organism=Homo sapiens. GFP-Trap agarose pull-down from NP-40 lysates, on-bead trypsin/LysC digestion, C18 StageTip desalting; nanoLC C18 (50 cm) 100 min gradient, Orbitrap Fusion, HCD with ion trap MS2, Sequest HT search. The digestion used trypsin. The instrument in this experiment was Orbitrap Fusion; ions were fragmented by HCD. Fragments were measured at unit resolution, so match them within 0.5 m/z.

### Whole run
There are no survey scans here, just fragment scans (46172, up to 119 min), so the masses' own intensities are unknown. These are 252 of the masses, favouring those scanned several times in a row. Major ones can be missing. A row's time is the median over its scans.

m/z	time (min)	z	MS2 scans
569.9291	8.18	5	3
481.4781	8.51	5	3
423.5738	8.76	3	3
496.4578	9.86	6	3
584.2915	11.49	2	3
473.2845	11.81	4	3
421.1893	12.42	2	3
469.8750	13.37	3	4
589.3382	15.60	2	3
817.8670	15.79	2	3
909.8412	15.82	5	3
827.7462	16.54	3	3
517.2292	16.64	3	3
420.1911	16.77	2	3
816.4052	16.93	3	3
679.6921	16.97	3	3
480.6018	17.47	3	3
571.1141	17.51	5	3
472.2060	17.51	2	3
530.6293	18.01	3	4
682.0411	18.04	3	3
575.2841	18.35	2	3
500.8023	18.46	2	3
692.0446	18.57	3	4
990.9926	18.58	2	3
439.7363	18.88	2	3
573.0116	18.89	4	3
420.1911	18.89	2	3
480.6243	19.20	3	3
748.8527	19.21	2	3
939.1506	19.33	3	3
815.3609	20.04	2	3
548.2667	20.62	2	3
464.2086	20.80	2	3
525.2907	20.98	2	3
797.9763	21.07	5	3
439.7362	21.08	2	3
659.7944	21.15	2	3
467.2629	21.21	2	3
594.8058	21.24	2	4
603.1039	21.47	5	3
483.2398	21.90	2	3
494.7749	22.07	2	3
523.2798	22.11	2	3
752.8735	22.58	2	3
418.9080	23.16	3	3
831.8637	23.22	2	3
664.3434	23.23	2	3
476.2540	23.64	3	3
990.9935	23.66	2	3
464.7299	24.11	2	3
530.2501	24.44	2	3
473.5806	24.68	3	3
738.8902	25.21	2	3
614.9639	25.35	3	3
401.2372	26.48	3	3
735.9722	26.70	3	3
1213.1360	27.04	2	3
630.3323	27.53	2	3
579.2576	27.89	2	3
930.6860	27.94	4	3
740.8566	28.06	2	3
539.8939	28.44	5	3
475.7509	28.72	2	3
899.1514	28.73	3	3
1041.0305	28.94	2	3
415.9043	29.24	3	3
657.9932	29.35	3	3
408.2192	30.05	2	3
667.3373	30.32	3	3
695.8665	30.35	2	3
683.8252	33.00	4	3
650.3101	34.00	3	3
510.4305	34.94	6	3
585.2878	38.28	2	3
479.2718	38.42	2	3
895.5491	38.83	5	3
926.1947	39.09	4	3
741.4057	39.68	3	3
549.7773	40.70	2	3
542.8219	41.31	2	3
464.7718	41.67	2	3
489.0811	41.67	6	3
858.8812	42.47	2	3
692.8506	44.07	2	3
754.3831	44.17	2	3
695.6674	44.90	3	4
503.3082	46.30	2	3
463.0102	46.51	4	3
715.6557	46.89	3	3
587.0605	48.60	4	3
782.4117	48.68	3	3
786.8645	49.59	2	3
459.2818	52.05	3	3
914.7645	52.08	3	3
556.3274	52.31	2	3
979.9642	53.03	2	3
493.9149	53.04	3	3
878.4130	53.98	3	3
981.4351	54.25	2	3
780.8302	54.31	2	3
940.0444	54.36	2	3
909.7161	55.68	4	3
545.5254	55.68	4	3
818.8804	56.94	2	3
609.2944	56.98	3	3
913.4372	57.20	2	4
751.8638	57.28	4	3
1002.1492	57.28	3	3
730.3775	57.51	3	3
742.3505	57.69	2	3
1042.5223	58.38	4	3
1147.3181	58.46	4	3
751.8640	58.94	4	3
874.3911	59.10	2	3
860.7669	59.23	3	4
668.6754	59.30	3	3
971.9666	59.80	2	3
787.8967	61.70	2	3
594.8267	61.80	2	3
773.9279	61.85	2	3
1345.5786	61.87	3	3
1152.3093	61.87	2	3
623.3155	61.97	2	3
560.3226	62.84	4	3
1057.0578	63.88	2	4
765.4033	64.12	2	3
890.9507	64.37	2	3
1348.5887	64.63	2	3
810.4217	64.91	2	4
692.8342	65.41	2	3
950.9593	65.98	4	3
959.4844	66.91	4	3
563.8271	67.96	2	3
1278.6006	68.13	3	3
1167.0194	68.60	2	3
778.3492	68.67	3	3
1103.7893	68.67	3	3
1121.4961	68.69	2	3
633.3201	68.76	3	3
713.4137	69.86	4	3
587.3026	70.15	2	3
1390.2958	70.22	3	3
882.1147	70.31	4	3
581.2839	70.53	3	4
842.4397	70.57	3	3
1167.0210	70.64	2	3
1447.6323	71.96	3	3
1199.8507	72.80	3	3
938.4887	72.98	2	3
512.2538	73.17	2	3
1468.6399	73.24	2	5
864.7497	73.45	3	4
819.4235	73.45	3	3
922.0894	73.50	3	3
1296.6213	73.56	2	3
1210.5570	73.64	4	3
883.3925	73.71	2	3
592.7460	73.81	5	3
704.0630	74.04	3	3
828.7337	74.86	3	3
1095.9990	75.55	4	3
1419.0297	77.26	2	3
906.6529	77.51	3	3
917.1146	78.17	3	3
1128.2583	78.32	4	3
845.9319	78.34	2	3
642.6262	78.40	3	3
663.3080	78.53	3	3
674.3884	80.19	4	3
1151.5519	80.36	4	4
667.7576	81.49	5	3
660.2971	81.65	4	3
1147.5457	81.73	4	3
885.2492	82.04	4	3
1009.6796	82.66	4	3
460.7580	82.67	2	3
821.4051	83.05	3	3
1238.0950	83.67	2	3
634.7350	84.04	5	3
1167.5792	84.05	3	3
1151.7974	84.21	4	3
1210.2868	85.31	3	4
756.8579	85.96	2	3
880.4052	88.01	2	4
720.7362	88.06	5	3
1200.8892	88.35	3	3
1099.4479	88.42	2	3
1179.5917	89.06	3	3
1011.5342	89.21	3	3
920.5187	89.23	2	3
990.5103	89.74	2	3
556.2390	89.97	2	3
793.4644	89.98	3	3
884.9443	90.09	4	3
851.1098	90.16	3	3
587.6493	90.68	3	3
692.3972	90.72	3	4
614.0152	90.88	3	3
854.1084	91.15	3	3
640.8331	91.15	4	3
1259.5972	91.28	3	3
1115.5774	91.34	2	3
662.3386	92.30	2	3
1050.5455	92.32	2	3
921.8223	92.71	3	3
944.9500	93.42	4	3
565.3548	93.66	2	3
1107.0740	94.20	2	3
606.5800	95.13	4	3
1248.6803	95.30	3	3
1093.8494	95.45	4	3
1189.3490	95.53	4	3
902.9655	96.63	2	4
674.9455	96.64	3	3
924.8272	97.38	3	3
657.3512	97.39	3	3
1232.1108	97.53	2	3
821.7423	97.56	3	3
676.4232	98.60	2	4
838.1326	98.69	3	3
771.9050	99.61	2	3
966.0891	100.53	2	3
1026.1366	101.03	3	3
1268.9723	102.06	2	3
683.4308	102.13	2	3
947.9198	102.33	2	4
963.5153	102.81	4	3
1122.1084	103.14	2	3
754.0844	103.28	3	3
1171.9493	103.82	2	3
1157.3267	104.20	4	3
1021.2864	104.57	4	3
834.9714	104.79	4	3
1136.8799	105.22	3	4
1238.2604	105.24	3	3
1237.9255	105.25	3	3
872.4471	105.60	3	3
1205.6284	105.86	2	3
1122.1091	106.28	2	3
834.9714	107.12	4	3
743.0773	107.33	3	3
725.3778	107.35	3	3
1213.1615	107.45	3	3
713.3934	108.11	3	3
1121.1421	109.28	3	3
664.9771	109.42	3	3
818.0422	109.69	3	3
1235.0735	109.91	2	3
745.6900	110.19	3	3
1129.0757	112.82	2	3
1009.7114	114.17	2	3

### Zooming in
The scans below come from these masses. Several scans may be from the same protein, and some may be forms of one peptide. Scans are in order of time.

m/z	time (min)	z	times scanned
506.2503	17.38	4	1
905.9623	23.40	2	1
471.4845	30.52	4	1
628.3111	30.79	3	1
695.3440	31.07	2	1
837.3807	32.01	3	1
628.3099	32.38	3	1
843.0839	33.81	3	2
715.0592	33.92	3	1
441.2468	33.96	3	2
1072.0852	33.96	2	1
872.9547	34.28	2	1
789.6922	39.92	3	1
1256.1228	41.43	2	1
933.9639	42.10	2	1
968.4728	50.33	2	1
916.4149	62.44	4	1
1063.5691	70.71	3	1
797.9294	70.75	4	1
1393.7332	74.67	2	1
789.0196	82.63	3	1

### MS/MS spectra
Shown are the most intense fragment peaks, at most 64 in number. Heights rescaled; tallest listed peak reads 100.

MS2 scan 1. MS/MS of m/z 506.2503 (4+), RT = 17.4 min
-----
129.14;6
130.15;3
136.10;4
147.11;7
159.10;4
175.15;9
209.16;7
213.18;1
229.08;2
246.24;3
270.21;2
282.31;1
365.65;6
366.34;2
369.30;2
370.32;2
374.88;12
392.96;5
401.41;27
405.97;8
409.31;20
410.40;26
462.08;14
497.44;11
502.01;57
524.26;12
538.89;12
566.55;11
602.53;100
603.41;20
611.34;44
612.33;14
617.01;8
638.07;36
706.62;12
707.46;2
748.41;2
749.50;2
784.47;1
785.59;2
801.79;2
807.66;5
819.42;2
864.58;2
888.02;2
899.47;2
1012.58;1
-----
Assigned peaks:
* 246.24 = y2
* 409.31 = y3
* 524.26 = y4
* 611.34 = y5
* 748.41 = y6
* 374.88 = y6^2
* 819.42 = y7
* 410.40 = y7^2
* 602.53 = b10^2
* 638.07 = b11^2
* 706.62 = b12^2
* 807.66 = b14^2
* 538.89 = b14^3
* 147.11 = a2
* 175.15 = y1 or b2
* 502.01 = precursor-18^4
* 136.10 = imm. Y
* 612.33 = y5+i
Likeliest peptide: SSLDYRRLPDAHSDYAR
How sure: 0.99
From: RNA-binding protein 14 (RBM14, Q96PK6)

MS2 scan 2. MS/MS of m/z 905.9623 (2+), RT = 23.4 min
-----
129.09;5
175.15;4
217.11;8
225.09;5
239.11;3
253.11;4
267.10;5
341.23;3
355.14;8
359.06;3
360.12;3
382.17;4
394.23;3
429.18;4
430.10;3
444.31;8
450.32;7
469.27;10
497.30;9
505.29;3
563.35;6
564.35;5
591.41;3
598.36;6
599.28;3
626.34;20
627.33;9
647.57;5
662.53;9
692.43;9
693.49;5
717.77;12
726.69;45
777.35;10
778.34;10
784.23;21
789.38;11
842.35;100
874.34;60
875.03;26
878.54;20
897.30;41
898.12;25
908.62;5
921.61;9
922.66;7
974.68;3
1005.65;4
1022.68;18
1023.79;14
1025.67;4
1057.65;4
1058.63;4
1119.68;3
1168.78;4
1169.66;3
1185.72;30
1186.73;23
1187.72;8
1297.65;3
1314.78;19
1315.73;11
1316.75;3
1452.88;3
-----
Assigned peaks:
* 450.32 = y3
* 563.35 = y4
* 692.43 = y5
* 921.61 = y7
* 1022.68 = y8
* 1185.72 = y9
* 1314.78 = y10
* 726.69 = y11^2
* 784.23 = y12^2
* 497.30 = b4
* 626.34 = b5
* 789.38 = b6
* 1119.68 = b9
* 129.09 = y1-18
* 1005.65 = y8-17
* 1168.78 = y9-17
* 1297.65 = y10-17
* 217.11 = a2
* 469.27 = a4
* 598.36 = a5
* 897.30 = precursor-18^2
* 627.33 = b5+i
* 693.49 = y5+i
* 922.66 = y7+i
* 1023.79 = y8+i
* 1169.66 = y9-17+i
* 1186.73 = y9+i
* 1315.73 = y10+i
Likeliest peptide: MLDHEYTTKEIFRK
How sure: 0.99
From: DNA topoisomerase 1 (TOP1, P11387)

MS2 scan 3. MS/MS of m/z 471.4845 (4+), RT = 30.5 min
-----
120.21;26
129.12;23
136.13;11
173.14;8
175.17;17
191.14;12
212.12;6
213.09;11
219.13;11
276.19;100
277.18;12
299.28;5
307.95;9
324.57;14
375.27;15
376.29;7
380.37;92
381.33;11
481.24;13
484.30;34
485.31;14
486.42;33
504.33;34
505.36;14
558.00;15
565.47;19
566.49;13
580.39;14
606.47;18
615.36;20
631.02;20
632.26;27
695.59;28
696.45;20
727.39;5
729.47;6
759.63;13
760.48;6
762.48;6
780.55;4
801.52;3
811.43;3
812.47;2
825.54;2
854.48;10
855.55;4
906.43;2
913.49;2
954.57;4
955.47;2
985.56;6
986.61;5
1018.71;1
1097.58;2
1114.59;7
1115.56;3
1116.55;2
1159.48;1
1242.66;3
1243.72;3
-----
Assigned peaks:
* 175.17 = y1
* 276.19 = y2
* 504.33 = y4
* 380.37 = y6^2
* 486.42 = y8^2
* 324.57 = y8^3
* 565.47 = y10^2
* 631.02 = y11^2
* 695.59 = y12^2
* 219.13 = b2
* 811.43 = b7
* 954.57 = y8-17
* 1242.66 = y11-18
* 191.14 = a2
* 759.63 = y6 or y13^2
* 120.21 = imm. F
* 955.47 = y8-17+i
* 1243.72 = y11-18+i
Likeliest peptide: FAM[+15.9949]KEMGTPDVRIDTR
How sure: 0.95
From: Large ribosomal subunit protein eL31 (RPL31, P62899)

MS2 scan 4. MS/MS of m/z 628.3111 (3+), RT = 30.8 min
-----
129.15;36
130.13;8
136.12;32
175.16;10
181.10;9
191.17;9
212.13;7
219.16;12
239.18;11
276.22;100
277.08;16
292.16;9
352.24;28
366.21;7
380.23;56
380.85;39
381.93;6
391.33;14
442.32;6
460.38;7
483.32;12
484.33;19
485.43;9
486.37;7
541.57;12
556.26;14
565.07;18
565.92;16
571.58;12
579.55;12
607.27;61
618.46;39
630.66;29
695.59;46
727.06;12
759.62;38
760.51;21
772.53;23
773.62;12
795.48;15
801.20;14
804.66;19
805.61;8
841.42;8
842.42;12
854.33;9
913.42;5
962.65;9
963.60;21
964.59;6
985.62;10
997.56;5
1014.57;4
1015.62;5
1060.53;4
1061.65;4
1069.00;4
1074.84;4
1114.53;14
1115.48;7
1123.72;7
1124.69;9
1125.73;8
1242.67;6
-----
The same neutral mass as scan 3, at another charge and at about the same time. Recurring here: that scan's b2, y1, y2, y6^2 and y12^2.
Assigned peaks:
* 175.16 = y1
* 276.22 = y2
* 391.33 = y3
* 380.23 = y6^2
* 695.59 = y12^2
* 579.55 = y15^3
* 219.16 = b2
* 366.21 = b3
* 1124.69 = b10
* 804.66 = b14^2
* 1242.67 = y11-18
* 795.48 = b14-18^2
* 191.17 = a2
* 759.62 = y6 or y13^2
* 1125.73 = b10+i
Likeliest peptide: FAM[+15.9949]KEMGTPDVRIDTR
How sure: 0.98
From: Large ribosomal subunit protein eL31 (RPL31, P62899)

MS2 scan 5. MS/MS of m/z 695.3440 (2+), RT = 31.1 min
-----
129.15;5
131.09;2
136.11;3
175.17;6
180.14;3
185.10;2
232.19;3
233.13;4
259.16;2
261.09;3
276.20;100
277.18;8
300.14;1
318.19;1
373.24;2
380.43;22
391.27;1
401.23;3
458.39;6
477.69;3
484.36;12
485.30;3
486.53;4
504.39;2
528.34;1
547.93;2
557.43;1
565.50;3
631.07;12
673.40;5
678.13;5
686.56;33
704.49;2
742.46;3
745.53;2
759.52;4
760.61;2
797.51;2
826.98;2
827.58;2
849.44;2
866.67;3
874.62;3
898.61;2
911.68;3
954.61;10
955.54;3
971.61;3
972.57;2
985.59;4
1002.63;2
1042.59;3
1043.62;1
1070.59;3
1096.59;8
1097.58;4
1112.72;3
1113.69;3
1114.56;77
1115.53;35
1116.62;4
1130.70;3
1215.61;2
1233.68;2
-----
Against scan 3, the neutral mass is about 493.24 Da lighter. The peaks in common include that scan's y1, y2, y4, y6^2, y10^2 and y11^2. Shifted by that mass: that scan's b7 to 318.19 (b3 here).
Assigned peaks:
* 175.17 = y1
* 276.20 = y2
* 504.39 = y4
* 759.52 = y6
* 380.43 = y6^2
* 874.62 = y7
* 971.61 = y8
* 565.50 = y10^2
* 631.07 = y11^2
* 261.09 = b2
* 318.19 = b3
* 1114.56 = b10
* 1215.61 = b11
* 259.16 = y2-17
* 373.24 = y3-18
* 742.46 = y6-17
* 954.61 = y8-17
* 300.14 = b3-18
* 401.23 = b4-18
* 1096.59 = b10-18
* 233.13 = a2
* 686.56 = precursor-18^2
* 760.61 = y6+i
* 955.54 = y8-17+i
* 972.57 = y8+i
* 1115.53 = b10+i
Likeliest peptide: EMGTPDVRIDTR
How sure: 0.99
From: Large ribosomal subunit protein eL31 (RPL31, P62899)

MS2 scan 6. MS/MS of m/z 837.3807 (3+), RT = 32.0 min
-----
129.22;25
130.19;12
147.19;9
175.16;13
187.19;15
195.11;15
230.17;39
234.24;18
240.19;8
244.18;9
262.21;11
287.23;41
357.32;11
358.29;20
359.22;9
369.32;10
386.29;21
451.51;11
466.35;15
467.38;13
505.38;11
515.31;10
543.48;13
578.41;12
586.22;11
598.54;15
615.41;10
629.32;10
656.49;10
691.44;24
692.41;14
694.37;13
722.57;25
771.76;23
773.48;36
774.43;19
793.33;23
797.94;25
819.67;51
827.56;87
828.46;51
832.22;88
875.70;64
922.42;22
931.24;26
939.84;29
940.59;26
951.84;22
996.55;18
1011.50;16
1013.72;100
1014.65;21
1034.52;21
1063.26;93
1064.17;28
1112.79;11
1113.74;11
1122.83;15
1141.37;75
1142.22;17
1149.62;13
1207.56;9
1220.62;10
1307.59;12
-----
Assigned peaks:
* 147.19 = y1
* 234.24 = y2
* 175.16 = y3^2
* 505.38 = y4
* 691.44 = y6
* 819.67 = y7
* 1034.52 = y9
* 1149.62 = y10
* 1220.62 = y11
* 1307.59 = y12
* 832.22 = y15^2
* 875.70 = y16^2
* 939.84 = y17^2
* 1013.72 = y18^2
* 1063.26 = y19^2
* 1112.79 = y20^2
* 1141.37 = y21^2
* 230.17 = b2
* 287.23 = b3
* 386.29 = b4
* 129.22 = y1-18
* 615.41 = b6-17
* 358.29 = a4
* 692.41 = y6+i
Likeliest peptide: TQGVVFESPEESADQSQADRDSK
How sure: 0.99
From: 5' exonuclease Apollo (DCLRE1B, Q9H816)

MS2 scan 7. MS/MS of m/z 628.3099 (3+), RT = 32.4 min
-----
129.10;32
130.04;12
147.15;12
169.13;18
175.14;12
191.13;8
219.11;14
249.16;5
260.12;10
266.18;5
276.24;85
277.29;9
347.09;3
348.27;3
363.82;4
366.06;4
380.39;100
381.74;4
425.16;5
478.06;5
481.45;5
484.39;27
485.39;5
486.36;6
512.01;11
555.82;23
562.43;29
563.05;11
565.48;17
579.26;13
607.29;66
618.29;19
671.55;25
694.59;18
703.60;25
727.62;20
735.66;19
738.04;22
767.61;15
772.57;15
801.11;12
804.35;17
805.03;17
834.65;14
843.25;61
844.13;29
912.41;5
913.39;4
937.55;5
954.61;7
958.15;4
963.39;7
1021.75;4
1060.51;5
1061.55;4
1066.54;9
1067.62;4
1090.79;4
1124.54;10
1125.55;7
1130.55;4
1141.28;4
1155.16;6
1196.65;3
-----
Same neutral mass as scan 3, at another charge, but 2 min later. A modification may sit on another residue here, which would move the fragments between the two sites. The peaks in common include that scan's b2, y1, y2, y6^2 and y10^2.
Assigned peaks:
* 175.14 = y1
* 276.24 = y2
* 380.39 = y6^2
* 565.48 = y10^2
* 703.60 = y12^2
* 767.61 = y13^2
* 512.01 = y13^3
* 555.82 = y14^3
* 219.11 = b2
* 607.29 = b5
* 912.41 = b8
* 1124.54 = b10
* 563.05 = b10^2
* 804.35 = b14^2
* 738.04 = b13-18^2
* 191.13 = a2
* 579.26 = a5 or y15^3
* 1125.55 = b10+i
Likeliest peptide: FAMKEM[+15.9949]GTPDVRIDTR
How sure: 0.95
From: Large ribosomal subunit protein eL31 (RPL31, P62899)

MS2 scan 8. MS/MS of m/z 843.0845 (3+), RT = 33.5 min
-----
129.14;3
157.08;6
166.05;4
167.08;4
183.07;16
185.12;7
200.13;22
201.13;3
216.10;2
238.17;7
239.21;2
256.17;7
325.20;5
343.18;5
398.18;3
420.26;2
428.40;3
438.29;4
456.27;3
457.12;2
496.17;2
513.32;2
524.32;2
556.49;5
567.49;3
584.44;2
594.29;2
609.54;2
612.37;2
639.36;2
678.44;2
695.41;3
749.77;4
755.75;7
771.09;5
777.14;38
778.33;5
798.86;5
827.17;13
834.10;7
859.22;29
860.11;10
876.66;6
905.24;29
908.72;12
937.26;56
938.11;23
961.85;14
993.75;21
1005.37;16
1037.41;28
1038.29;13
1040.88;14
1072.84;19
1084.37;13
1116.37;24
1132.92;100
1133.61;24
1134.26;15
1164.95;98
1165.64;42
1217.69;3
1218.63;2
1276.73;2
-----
Assigned peaks:
* 496.17 = y4
* 556.49 = y10^2
* 859.22 = y15^2
* 908.72 = y16^2
* 937.26 = y17^2
* 993.75 = y18^2
* 1037.41 = y19^2
* 1072.84 = y20^2
* 1116.37 = y21^2
* 1164.95 = y22^2
* 777.14 = y22^3
* 200.13 = b2
* 157.08 = y1-18
* 183.07 = b2-17
* 438.29 = b5-17
* 524.32 = b6-18
Likeliest peptide: AQPSASLGVGYRTQPM[+15.9949]TAQAASYR
How sure: 0.99
From: RNA-binding protein 14 (RBM14, Q96PK6)

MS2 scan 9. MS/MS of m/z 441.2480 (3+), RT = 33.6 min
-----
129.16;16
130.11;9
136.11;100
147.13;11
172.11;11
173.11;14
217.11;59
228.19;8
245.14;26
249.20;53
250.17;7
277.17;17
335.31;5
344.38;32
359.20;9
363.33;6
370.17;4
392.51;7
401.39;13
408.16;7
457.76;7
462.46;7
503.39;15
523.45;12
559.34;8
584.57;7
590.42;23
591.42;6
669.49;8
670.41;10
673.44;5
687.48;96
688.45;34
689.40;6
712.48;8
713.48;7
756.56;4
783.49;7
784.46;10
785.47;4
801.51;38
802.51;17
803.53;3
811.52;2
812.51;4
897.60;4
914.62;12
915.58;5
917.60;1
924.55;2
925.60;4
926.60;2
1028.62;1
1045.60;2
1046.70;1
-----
Assigned peaks:
* 147.13 = y1
* 503.39 = y4
* 590.42 = y5
* 687.48 = y6
* 344.38 = y6^2
* 801.51 = y7
* 914.62 = y8
* 457.76 = y8^2
* 1045.60 = y9
* 523.45 = y9^2
* 277.17 = b2
* 408.16 = b3
* 129.16 = y1-18
* 669.49 = y6-18
* 670.41 = y6-17
* 335.31 = y6-18^2
* 783.49 = y7-18
* 784.46 = y7-17
* 897.60 = y8-17
* 249.20 = a2
* 401.39 = y7^2 or b7-18^2
* 136.11 = imm. Y
* 591.42 = y5+i
* 688.45 = y6+i
* 785.47 = y7-17+i
* 802.51 = y7+i
* 915.58 = y8+i
* 1046.70 = y9+i
Likeliest peptide: YIMLNPSSRIK
How sure: 0.99
From: DNA topoisomerase 1 (TOP1, P11387)

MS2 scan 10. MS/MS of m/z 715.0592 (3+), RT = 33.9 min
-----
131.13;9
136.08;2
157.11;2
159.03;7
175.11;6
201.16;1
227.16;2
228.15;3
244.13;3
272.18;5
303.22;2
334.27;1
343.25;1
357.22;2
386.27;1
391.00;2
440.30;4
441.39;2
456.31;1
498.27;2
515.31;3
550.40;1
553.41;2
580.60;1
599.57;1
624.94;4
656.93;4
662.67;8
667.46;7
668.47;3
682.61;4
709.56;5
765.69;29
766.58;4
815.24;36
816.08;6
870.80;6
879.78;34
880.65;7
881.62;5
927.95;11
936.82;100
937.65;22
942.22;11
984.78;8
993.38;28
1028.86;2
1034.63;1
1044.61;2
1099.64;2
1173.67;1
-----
Assigned peaks:
* 175.11 = y1
* 303.22 = y2
* 440.30 = y3
* 553.41 = y4
* 667.46 = y5
* 1044.61 = y8
* 1173.67 = y9
* 765.69 = y12^2
* 815.24 = y13^2
* 879.78 = y14^2
* 936.82 = y15^2
* 624.94 = y15^3
* 993.38 = y16^2
* 662.67 = y16^3
* 159.03 = b2
* 272.18 = b3
* 515.31 = b5
* 357.22 = b7^2
* 1099.64 = b10
* 682.61 = b12^2
* 131.13 = a2
* 244.13 = a3
* 927.95 = y15-17^2 or y15-18^2
* 984.78 = y16-17^2 or b17^2
* 136.08 = imm. Y
* 668.47 = y5+i
Likeliest peptide: SAINEVVTREYTINIHKR
How sure: 0.99
From: Large ribosomal subunit protein eL31 (RPL31, P62899)

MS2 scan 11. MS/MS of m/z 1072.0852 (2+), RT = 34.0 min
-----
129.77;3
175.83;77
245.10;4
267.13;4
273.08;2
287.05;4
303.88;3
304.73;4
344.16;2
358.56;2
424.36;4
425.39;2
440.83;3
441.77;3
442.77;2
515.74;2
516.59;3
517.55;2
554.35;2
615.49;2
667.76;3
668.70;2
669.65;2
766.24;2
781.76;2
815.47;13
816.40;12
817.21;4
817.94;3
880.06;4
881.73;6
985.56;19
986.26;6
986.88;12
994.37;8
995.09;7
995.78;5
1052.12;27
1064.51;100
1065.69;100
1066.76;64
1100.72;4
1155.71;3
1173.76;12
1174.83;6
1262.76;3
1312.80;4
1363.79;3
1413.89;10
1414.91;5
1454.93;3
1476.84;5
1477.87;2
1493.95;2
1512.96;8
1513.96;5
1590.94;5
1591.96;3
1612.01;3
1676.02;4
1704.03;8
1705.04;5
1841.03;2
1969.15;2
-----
Assigned peaks:
* 881.73 = y7
* 1173.76 = y9
* 1262.76 = b11
* 1363.79 = b12
* 1476.84 = b13
* 1590.94 = b14
* 1704.03 = b15
* 1841.03 = b16
* 1969.15 = b17
* 1155.71 = y9-18
* 1312.80 = y10-17
* 1413.89 = y11-17
* 1512.96 = y12-17
* 1612.01 = y13-17
* 1676.02 = a15
* 1174.83 = y9+i
* 1414.91 = y11-17+i
* 1477.87 = b13+i
* 1513.96 = y12-17+i
* 1591.96 = b14+i
* 1705.04 = b15+i
Likeliest peptide: SAINEVVTREYTINIHKR
How sure: 0.90
From: Large ribosomal subunit protein eL31 (RPL31, P62899)

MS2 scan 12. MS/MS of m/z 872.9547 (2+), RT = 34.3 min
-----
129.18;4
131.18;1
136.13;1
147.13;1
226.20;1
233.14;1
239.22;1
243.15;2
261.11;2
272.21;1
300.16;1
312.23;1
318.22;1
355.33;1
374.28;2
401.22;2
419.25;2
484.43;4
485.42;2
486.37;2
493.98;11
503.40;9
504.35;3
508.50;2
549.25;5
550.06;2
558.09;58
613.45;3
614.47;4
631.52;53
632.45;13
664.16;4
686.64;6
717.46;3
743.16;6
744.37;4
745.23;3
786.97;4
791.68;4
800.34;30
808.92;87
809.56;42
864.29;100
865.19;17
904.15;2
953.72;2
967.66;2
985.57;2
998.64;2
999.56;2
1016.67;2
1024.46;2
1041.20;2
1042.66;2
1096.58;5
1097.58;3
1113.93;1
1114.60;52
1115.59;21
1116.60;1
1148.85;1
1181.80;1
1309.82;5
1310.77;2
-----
Assigned peaks:
* 631.52 = y5
* 508.50 = y8^2
* 664.16 = y11^2
* 808.92 = y14^2
* 419.25 = b4
* 999.56 = b9
* 129.18 = y1-18
* 614.47 = y5-17
* 1309.82 = y11-17
* 401.22 = b4-18
* 1096.58 = b10-18
* 558.09 = y9^2 or b10^2
* 800.34 = b14^2 or y14-17^2
* 1114.60 = b10 or y9
* 864.29 = precursor-18^2
* 632.45 = y5+i
* 1310.77 = y11-17+i
Likeliest peptide: EMGTPDVRIDTRLNK
How sure: 0.99
From: Large ribosomal subunit protein eL31 (RPL31, P62899)

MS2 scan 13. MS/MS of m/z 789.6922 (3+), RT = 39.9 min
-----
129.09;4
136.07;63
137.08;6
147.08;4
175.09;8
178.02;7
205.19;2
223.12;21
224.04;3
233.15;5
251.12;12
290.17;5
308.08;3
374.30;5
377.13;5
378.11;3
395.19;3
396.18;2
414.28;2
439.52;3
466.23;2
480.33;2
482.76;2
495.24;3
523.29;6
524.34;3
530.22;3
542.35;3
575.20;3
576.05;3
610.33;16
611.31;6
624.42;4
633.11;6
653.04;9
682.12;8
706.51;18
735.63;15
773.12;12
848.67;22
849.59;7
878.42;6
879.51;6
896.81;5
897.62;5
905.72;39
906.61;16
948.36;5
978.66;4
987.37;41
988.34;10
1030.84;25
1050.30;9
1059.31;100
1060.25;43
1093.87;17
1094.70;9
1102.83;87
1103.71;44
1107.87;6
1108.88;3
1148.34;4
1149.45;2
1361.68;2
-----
Assigned peaks:
* 175.09 = y1
* 466.23 = y3
* 523.29 = y4
* 610.33 = y5
* 374.30 = y6^2
* 878.42 = y7
* 653.04 = y11^2
* 848.67 = y14^2
* 905.72 = y15^2
* 987.37 = y16^2
* 1030.84 = y17^2
* 1059.31 = y18^2
* 706.51 = y18^3
* 1102.83 = y19^2
* 735.63 = y19^3
* 251.12 = b2
* 308.08 = b3
* 395.19 = b4
* 1361.68 = b12
* 233.15 = b2-18
* 290.17 = b3-18
* 377.13 = b4-18
* 223.12 = a2
* 1050.30 = y18-18^2 or y18-17^2
* 1093.87 = y19-18^2 or y19-17^2
* 136.07 = imm. Y
* 524.34 = y4+i
* 611.31 = y5+i
Likeliest peptide: YSGSYNDYLRAAQMHSGYQR
How sure: 0.99
From: RNA-binding protein 14 (RBM14, Q96PK6)

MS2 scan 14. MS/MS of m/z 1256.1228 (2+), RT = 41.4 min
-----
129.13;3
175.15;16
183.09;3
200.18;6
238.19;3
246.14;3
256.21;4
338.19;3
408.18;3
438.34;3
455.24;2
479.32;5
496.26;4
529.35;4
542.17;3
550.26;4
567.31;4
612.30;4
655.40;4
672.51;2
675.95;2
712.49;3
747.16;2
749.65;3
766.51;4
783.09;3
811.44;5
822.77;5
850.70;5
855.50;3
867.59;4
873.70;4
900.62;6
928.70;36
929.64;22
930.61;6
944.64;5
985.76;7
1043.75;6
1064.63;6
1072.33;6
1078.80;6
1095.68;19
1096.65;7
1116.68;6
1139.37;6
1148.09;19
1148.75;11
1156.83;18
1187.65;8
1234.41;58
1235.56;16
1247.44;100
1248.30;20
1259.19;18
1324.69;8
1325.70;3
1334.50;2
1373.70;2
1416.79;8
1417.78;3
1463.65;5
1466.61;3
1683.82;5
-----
Relative to scan 8, the neutral mass is about 16.00 Da lighter. The peaks in common include that scan's b2 and y4. Moved by the same mass, divided by the ion's charge: that scan's y18^2 to 985.76, y20^2 to 1064.63, y22^2 to 1156.83.
Assigned peaks:
* 175.15 = y1
* 338.19 = y2
* 496.26 = y4
* 567.31 = y5
* 766.51 = y7
* 867.59 = y8
* 1095.68 = y10
* 1324.69 = y12
* 928.70 = y17^2
* 985.76 = y18^2
* 1064.63 = y20^2
* 1156.83 = y22^2
* 200.18 = b2
* 455.24 = b5
* 542.17 = b6
* 655.40 = b7
* 712.49 = b8
* 811.44 = b9
* 1187.65 = b12
* 1416.79 = b14
* 408.18 = y3-17
* 479.32 = y4-17
* 550.26 = y5-17
* 1683.82 = y15-17
* 183.09 = b2-17
* 438.34 = b5-17
* 1247.44 = precursor-18^2
* 1096.65 = y10+i
* 1325.70 = y12+i
* 1417.78 = b14+i
Likeliest peptide: AQPSASLGVGYRTQPMTAQAASYR
How sure: 0.99
From: RNA-binding protein 14 (RBM14, Q96PK6)

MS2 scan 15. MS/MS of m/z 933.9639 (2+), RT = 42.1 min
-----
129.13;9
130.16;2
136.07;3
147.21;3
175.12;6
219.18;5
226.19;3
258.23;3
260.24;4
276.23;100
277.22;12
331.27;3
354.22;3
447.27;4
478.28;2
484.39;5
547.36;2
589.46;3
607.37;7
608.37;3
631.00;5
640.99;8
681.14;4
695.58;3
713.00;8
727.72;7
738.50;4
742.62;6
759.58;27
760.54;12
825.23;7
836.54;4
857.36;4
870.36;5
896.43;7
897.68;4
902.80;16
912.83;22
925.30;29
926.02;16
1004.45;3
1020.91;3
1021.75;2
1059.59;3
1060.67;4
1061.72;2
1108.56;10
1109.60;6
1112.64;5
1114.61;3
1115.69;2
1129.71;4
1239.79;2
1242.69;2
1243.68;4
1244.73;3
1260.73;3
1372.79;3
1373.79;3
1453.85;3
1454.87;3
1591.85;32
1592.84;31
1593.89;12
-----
Compared with scan 7, this peptide measures about 15.99 Da lighter. Shared peaks include scan 7's b2, b5, y1 and y2. Moved by the same mass, divided by the ion's charge: that scan's b8 to 896.43, b10 to 1108.56, y12^2 to 695.58.
Assigned peaks:
* 175.12 = y1
* 276.23 = y2
* 1129.71 = y10
* 1260.73 = y11
* 631.00 = y11^2
* 695.58 = y12^2
* 825.23 = y14^2
* 219.18 = b2
* 478.28 = b4
* 607.37 = b5
* 738.50 = b6
* 896.43 = b8
* 1108.56 = b10
* 1591.85 = b14
* 258.23 = y2-18
* 1112.64 = y10-17
* 1242.69 = y11-18
* 1243.68 = y11-17
* 1372.79 = y12-17
* 589.46 = b5-18
* 759.58 = y6 or y13^2
* 925.30 = precursor-18^2
* 608.37 = b5+i
* 1109.60 = b10+i
* 1244.73 = y11-17+i
* 1373.79 = y12-17+i
* 1592.84 = b14+i
Likeliest peptide: FAMKEMGTPDVRIDTR
How sure: 0.99
From: Large ribosomal subunit protein eL31 (RPL31, P62899)

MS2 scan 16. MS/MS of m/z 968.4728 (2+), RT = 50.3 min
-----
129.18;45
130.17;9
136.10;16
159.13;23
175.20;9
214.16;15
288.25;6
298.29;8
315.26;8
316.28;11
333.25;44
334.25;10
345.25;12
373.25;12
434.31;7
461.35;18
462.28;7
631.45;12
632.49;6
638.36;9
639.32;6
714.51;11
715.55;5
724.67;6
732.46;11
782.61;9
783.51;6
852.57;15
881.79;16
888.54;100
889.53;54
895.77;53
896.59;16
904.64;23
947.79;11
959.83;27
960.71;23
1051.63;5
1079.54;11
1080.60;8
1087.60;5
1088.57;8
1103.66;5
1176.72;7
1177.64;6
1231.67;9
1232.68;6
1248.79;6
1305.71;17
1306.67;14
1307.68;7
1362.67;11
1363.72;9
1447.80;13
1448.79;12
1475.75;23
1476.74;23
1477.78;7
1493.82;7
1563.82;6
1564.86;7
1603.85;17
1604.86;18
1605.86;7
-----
Assigned peaks:
* 333.25 = y2
* 461.35 = y3
* 631.45 = y5
* 1563.82 = y12
* 782.61 = y12^2
* 373.25 = b2
* 1079.54 = b7
* 1362.67 = b10
* 1475.75 = b11
* 1603.85 = b12
* 895.77 = b13^2
* 129.18 = y1-18
* 315.26 = y2-18
* 316.28 = y2-17
* 345.25 = a2
* 732.46 = a5
* 888.54 = a6
* 1051.63 = a7
* 1305.71 = y10 or b9
* 959.83 = precursor-18^2
* 136.10 = imm. Y
* 462.28 = y3+i
* 632.49 = y5+i
* 1080.60 = b7+i
* 1363.72 = b10+i
* 1476.74 = b11+i
* 1564.86 = y12+i
* 1604.86 = b12+i
Likeliest peptide: WWEEERYPEGIKWK
How sure: 0.99
From: DNA topoisomerase 1 (TOP1, P11387)

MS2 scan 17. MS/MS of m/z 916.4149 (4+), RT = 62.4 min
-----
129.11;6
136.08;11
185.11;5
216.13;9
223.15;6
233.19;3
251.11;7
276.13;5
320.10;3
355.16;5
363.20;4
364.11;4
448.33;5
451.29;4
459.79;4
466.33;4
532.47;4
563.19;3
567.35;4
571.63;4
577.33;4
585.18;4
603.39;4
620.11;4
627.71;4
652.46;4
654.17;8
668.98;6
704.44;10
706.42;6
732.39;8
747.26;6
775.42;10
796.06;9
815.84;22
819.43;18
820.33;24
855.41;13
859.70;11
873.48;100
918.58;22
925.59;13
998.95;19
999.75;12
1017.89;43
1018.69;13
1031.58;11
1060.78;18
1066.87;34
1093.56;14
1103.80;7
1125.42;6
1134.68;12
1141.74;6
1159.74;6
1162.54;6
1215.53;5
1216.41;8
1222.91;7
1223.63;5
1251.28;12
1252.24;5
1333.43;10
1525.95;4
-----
Assigned peaks:
* 532.47 = y4
* 603.39 = y5
* 704.44 = y6
* 819.43 = y7
* 918.58 = y8
* 459.79 = y8^2
* 1031.58 = y9
* 1159.74 = y10
* 1251.28 = y21^2
* 1525.95 = y27^2
* 1017.89 = y27^3
* 1066.87 = y28^3
* 251.11 = b2
* 466.33 = b4
* 1162.54 = b11
* 129.11 = y1-18
* 1141.74 = y10-18
* 233.19 = b2-18
* 320.10 = b3-18
* 1216.41 = b12-17
* 223.15 = a2
* 136.08 = imm. Y
Likeliest peptide: YSSQFGGGSQYAYFHEEDESSFQLVDTARTQK
How sure: 0.99
From: Eukaryotic translation initiation factor 3 subunit D (EIF3D, O15371)

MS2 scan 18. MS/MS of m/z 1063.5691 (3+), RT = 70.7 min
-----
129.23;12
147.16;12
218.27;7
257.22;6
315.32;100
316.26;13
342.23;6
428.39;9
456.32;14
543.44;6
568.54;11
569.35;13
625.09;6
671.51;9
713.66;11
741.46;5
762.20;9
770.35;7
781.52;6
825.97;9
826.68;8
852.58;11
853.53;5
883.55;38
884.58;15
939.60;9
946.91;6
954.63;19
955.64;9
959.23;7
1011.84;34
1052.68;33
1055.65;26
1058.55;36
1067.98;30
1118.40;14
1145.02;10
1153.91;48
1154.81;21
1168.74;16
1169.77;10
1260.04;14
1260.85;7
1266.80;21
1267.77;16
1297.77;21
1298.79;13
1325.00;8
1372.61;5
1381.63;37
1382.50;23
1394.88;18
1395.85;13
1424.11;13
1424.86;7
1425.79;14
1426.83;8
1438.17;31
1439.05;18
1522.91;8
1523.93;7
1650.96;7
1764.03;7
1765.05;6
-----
Assigned peaks:
* 147.16 = y1
* 218.27 = y2
* 315.32 = y3
* 428.39 = y4
* 671.51 = y6
* 883.55 = y8
* 954.63 = y9
* 1055.65 = y10
* 1168.74 = y11
* 1297.77 = y12
* 1425.79 = y13
* 713.66 = y13^2
* 770.35 = y14^2
* 781.52 = b6
* 852.58 = b7
* 939.60 = b8
* 1052.68 = b9
* 1266.80 = b11
* 1394.88 = b12
* 1522.91 = b13
* 762.20 = b13^2
* 1650.96 = b14
* 825.97 = b14^2
* 1764.03 = b15
* 946.91 = b16^2
* 1067.98 = b18^2
* 1118.40 = b19^2
* 1153.91 = b20^2
* 1260.04 = b22^2
* 1381.63 = b24^2
* 1438.17 = b25^2
* 959.23 = b25^3
* 129.23 = y1-18
* 568.54 = b10-18^2
* 1145.02 = b20-18^2
* 853.53 = b7+i
* 884.58 = y8+i
* 955.64 = y9+i
* 1169.77 = y11+i
* 1267.77 = b11+i
* 1298.79 = y12+i
* 1395.85 = b12+i
* 1426.83 = y13+i
* 1523.93 = b13+i
* 1765.05 = b15+i
Likeliest peptide: VFRTYNASITLQQQLKELTAPDENIPAK
How sure: 0.99
From: DNA topoisomerase 1 (TOP1, P11387)

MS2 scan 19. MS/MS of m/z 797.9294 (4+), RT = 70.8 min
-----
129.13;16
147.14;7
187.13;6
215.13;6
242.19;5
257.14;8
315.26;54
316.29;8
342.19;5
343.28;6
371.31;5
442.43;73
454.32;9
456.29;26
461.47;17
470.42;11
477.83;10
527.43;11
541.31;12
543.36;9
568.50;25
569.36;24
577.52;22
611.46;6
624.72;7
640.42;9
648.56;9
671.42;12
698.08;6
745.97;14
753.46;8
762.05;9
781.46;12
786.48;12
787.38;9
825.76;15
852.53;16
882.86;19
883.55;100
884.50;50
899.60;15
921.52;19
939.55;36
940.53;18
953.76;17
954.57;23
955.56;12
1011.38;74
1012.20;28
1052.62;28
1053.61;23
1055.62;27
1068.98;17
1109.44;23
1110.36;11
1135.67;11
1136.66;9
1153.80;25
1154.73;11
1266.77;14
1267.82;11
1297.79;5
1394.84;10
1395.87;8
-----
The same neutral mass as scan 18, at another charge and at about the same time. Shared peaks include scan 18's b13^2, y1, y3, y6, y8, y9, y10 and y12.
Assigned peaks:
* 147.14 = y1
* 315.26 = y3
* 671.42 = y6
* 786.48 = y7
* 883.55 = y8
* 442.43 = y8^2
* 954.57 = y9
* 477.83 = y9^2
* 1055.62 = y10
* 1297.79 = y12
* 1068.98 = y19^2
* 781.46 = b6
* 852.53 = b7
* 939.55 = b8
* 470.42 = b8^2
* 1052.62 = b9
* 577.52 = b10^2
* 1266.77 = b11
* 1394.84 = b12
* 698.08 = b12^2
* 762.05 = b13^2
* 882.86 = b15^2
* 1011.38 = b17^2
* 745.97 = b19^3
* 129.13 = y1-18
* 1135.67 = b10-18
* 753.46 = a6
* 921.52 = b8-18 or b24^3
* 1153.80 = b20^2 or b10
* 884.50 = y8+i
* 940.53 = b8+i
* 955.56 = y9+i
* 1053.61 = b9+i
* 1267.82 = b11+i
* 1395.87 = b12+i
Likeliest peptide: VFRTYNASITLQQQLKELTAPDENIPAK
How sure: 0.99
From: DNA topoisomerase 1 (TOP1, P11387)

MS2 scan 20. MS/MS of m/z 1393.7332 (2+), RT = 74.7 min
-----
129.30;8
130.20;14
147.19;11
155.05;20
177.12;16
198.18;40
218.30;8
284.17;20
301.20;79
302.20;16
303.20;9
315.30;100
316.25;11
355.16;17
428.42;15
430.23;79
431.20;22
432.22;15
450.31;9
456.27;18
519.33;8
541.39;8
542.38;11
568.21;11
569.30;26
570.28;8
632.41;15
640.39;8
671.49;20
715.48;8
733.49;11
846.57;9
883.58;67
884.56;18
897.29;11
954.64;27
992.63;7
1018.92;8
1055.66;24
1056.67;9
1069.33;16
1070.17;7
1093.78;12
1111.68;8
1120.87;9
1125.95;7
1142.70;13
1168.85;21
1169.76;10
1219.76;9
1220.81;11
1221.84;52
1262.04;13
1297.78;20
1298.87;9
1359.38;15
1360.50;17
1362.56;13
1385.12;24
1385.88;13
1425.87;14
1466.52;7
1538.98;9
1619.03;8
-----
Relative to scan 18, this peptide measures about 402.23 Da lighter. Recurring here: that scan's y4, y6, y8, y9, y10, y11, y12 and y13. Shifted by that mass: scan 18's b7 to 450.31 (b4 here), b12 to 992.63 (b9 here).
Assigned peaks:
* 147.19 = y1
* 218.30 = y2
* 315.30 = y3
* 428.42 = y4
* 542.38 = y5
* 671.49 = y6
* 883.58 = y8
* 954.64 = y9
* 1055.66 = y10
* 1168.85 = y11
* 1297.78 = y12
* 1425.87 = y13
* 1538.98 = y14
* 1018.92 = y18^2
* 1069.33 = y19^2
* 1125.95 = y20^2
* 1262.04 = y23^2
* 450.31 = b4
* 992.63 = b9
* 1619.03 = b14
* 129.30 = y1-18
* 130.20 = y1-17
* 519.33 = b5-18
* 632.41 = b6-18
* 733.49 = b7-18
* 846.57 = b8-18
* 1220.81 = a11
* 1385.12 = precursor-18^2
* 884.56 = y8+i
* 1056.67 = y10+i
* 1169.76 = y11+i
* 1298.87 = y12+i
Likeliest peptide: TYNASITLQQQLKELTAPDENIPAK
How sure: 0.99
From: DNA topoisomerase 1 (TOP1, P11387)

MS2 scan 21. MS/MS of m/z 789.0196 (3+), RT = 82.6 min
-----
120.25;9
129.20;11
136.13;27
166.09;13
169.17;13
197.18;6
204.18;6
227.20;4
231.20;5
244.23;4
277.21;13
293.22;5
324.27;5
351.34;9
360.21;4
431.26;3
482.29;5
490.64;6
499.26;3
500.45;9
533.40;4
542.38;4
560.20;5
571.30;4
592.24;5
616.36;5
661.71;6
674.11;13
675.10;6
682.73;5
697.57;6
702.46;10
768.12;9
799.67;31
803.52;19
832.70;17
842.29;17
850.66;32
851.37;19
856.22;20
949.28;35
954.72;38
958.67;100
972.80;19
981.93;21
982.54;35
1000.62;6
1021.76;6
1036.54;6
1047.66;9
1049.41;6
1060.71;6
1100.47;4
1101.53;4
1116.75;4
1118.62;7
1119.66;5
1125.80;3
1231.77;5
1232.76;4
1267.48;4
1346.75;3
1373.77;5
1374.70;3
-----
Assigned peaks:
* 166.09 = y1
* 702.46 = y5
* 1047.66 = b8
* 1118.62 = b9
* 560.20 = b9^2
* 1231.77 = b10
* 616.36 = b10^2
* 1346.75 = b11
* 674.11 = b11^2
* 832.70 = b14^2
* 954.72 = b16^2
* 277.21 = y2-18
* 120.25 = imm. F
* 136.13 = imm. Y
* 1119.66 = b9+i
* 1232.76 = b10+i
Likeliest peptide: TQREKFAWAIDMADEDYEF
How sure: 0.90
From: DNA topoisomerase 1 (TOP1, P11387)

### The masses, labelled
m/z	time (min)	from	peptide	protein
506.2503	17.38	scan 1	SSLDYRRLPDAHSDYAR	RBM14
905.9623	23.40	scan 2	MLDHEYTTKEIFRK	TOP1
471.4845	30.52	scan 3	FAM[+15.9949]KEMGTPDVRIDTR	RPL31
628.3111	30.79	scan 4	FAM[+15.9949]KEMGTPDVRIDTR	RPL31
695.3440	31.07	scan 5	EMGTPDVRIDTR	RPL31
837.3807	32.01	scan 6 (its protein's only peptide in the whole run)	TQGVVFESPEESADQSQADRDSK	DCLRE1B (rests on one peptide)
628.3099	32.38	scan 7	FAMKEM[+15.9949]GTPDVRIDTR	RPL31
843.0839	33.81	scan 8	AQPSASLGVGYRTQPM[+15.9949]TAQAASYR	RBM14
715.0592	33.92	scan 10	SAINEVVTREYTINIHKR	RPL31
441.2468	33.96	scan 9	YIMLNPSSRIK	TOP1
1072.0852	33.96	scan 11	SAINEVVTREYTINIHKR	RPL31
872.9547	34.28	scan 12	EMGTPDVRIDTRLNK	RPL31
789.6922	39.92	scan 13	YSGSYNDYLRAAQMHSGYQR	RBM14
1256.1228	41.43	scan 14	AQPSASLGVGYRTQPMTAQAASYR	RBM14
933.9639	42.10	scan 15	FAMKEMGTPDVRIDTR	RPL31
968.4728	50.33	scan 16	WWEEERYPEGIKWK	TOP1
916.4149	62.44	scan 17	YSSQFGGGSQYAYFHEEDESSFQLVDTARTQK	EIF3D
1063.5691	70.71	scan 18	VFRTYNASITLQQQLKELTAPDENIPAK	TOP1
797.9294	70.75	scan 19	VFRTYNASITLQQQLKELTAPDENIPAK	TOP1
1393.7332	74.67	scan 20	TYNASITLQQQLKELTAPDENIPAK	TOP1
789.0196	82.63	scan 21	TQREKFAWAIDMADEDYEF	TOP1

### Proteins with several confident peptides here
- Scans 1, 8, 13 and 14: 3 peptides of RNA-binding protein 14 (RBM14, Q96PK6). These scans cover residues 251-274 and 631-667 of its 669 residues.
- Scans 2, 9, 16, 18, 19, 20 and 21: 6 peptides of DNA topoisomerase 1 (TOP1, P11387). These scans cover residues 205-218, 263-276, 426-436, 588-615 and 747-765 of its 765 residues.
- Scans 3, 4, 5, 7, 10, 11, 12 and 15: 4 peptides of Large ribosomal subunit protein eL31 (RPL31, P62899). These scans cover residues 15-32 and 52-70 of its 125 residues.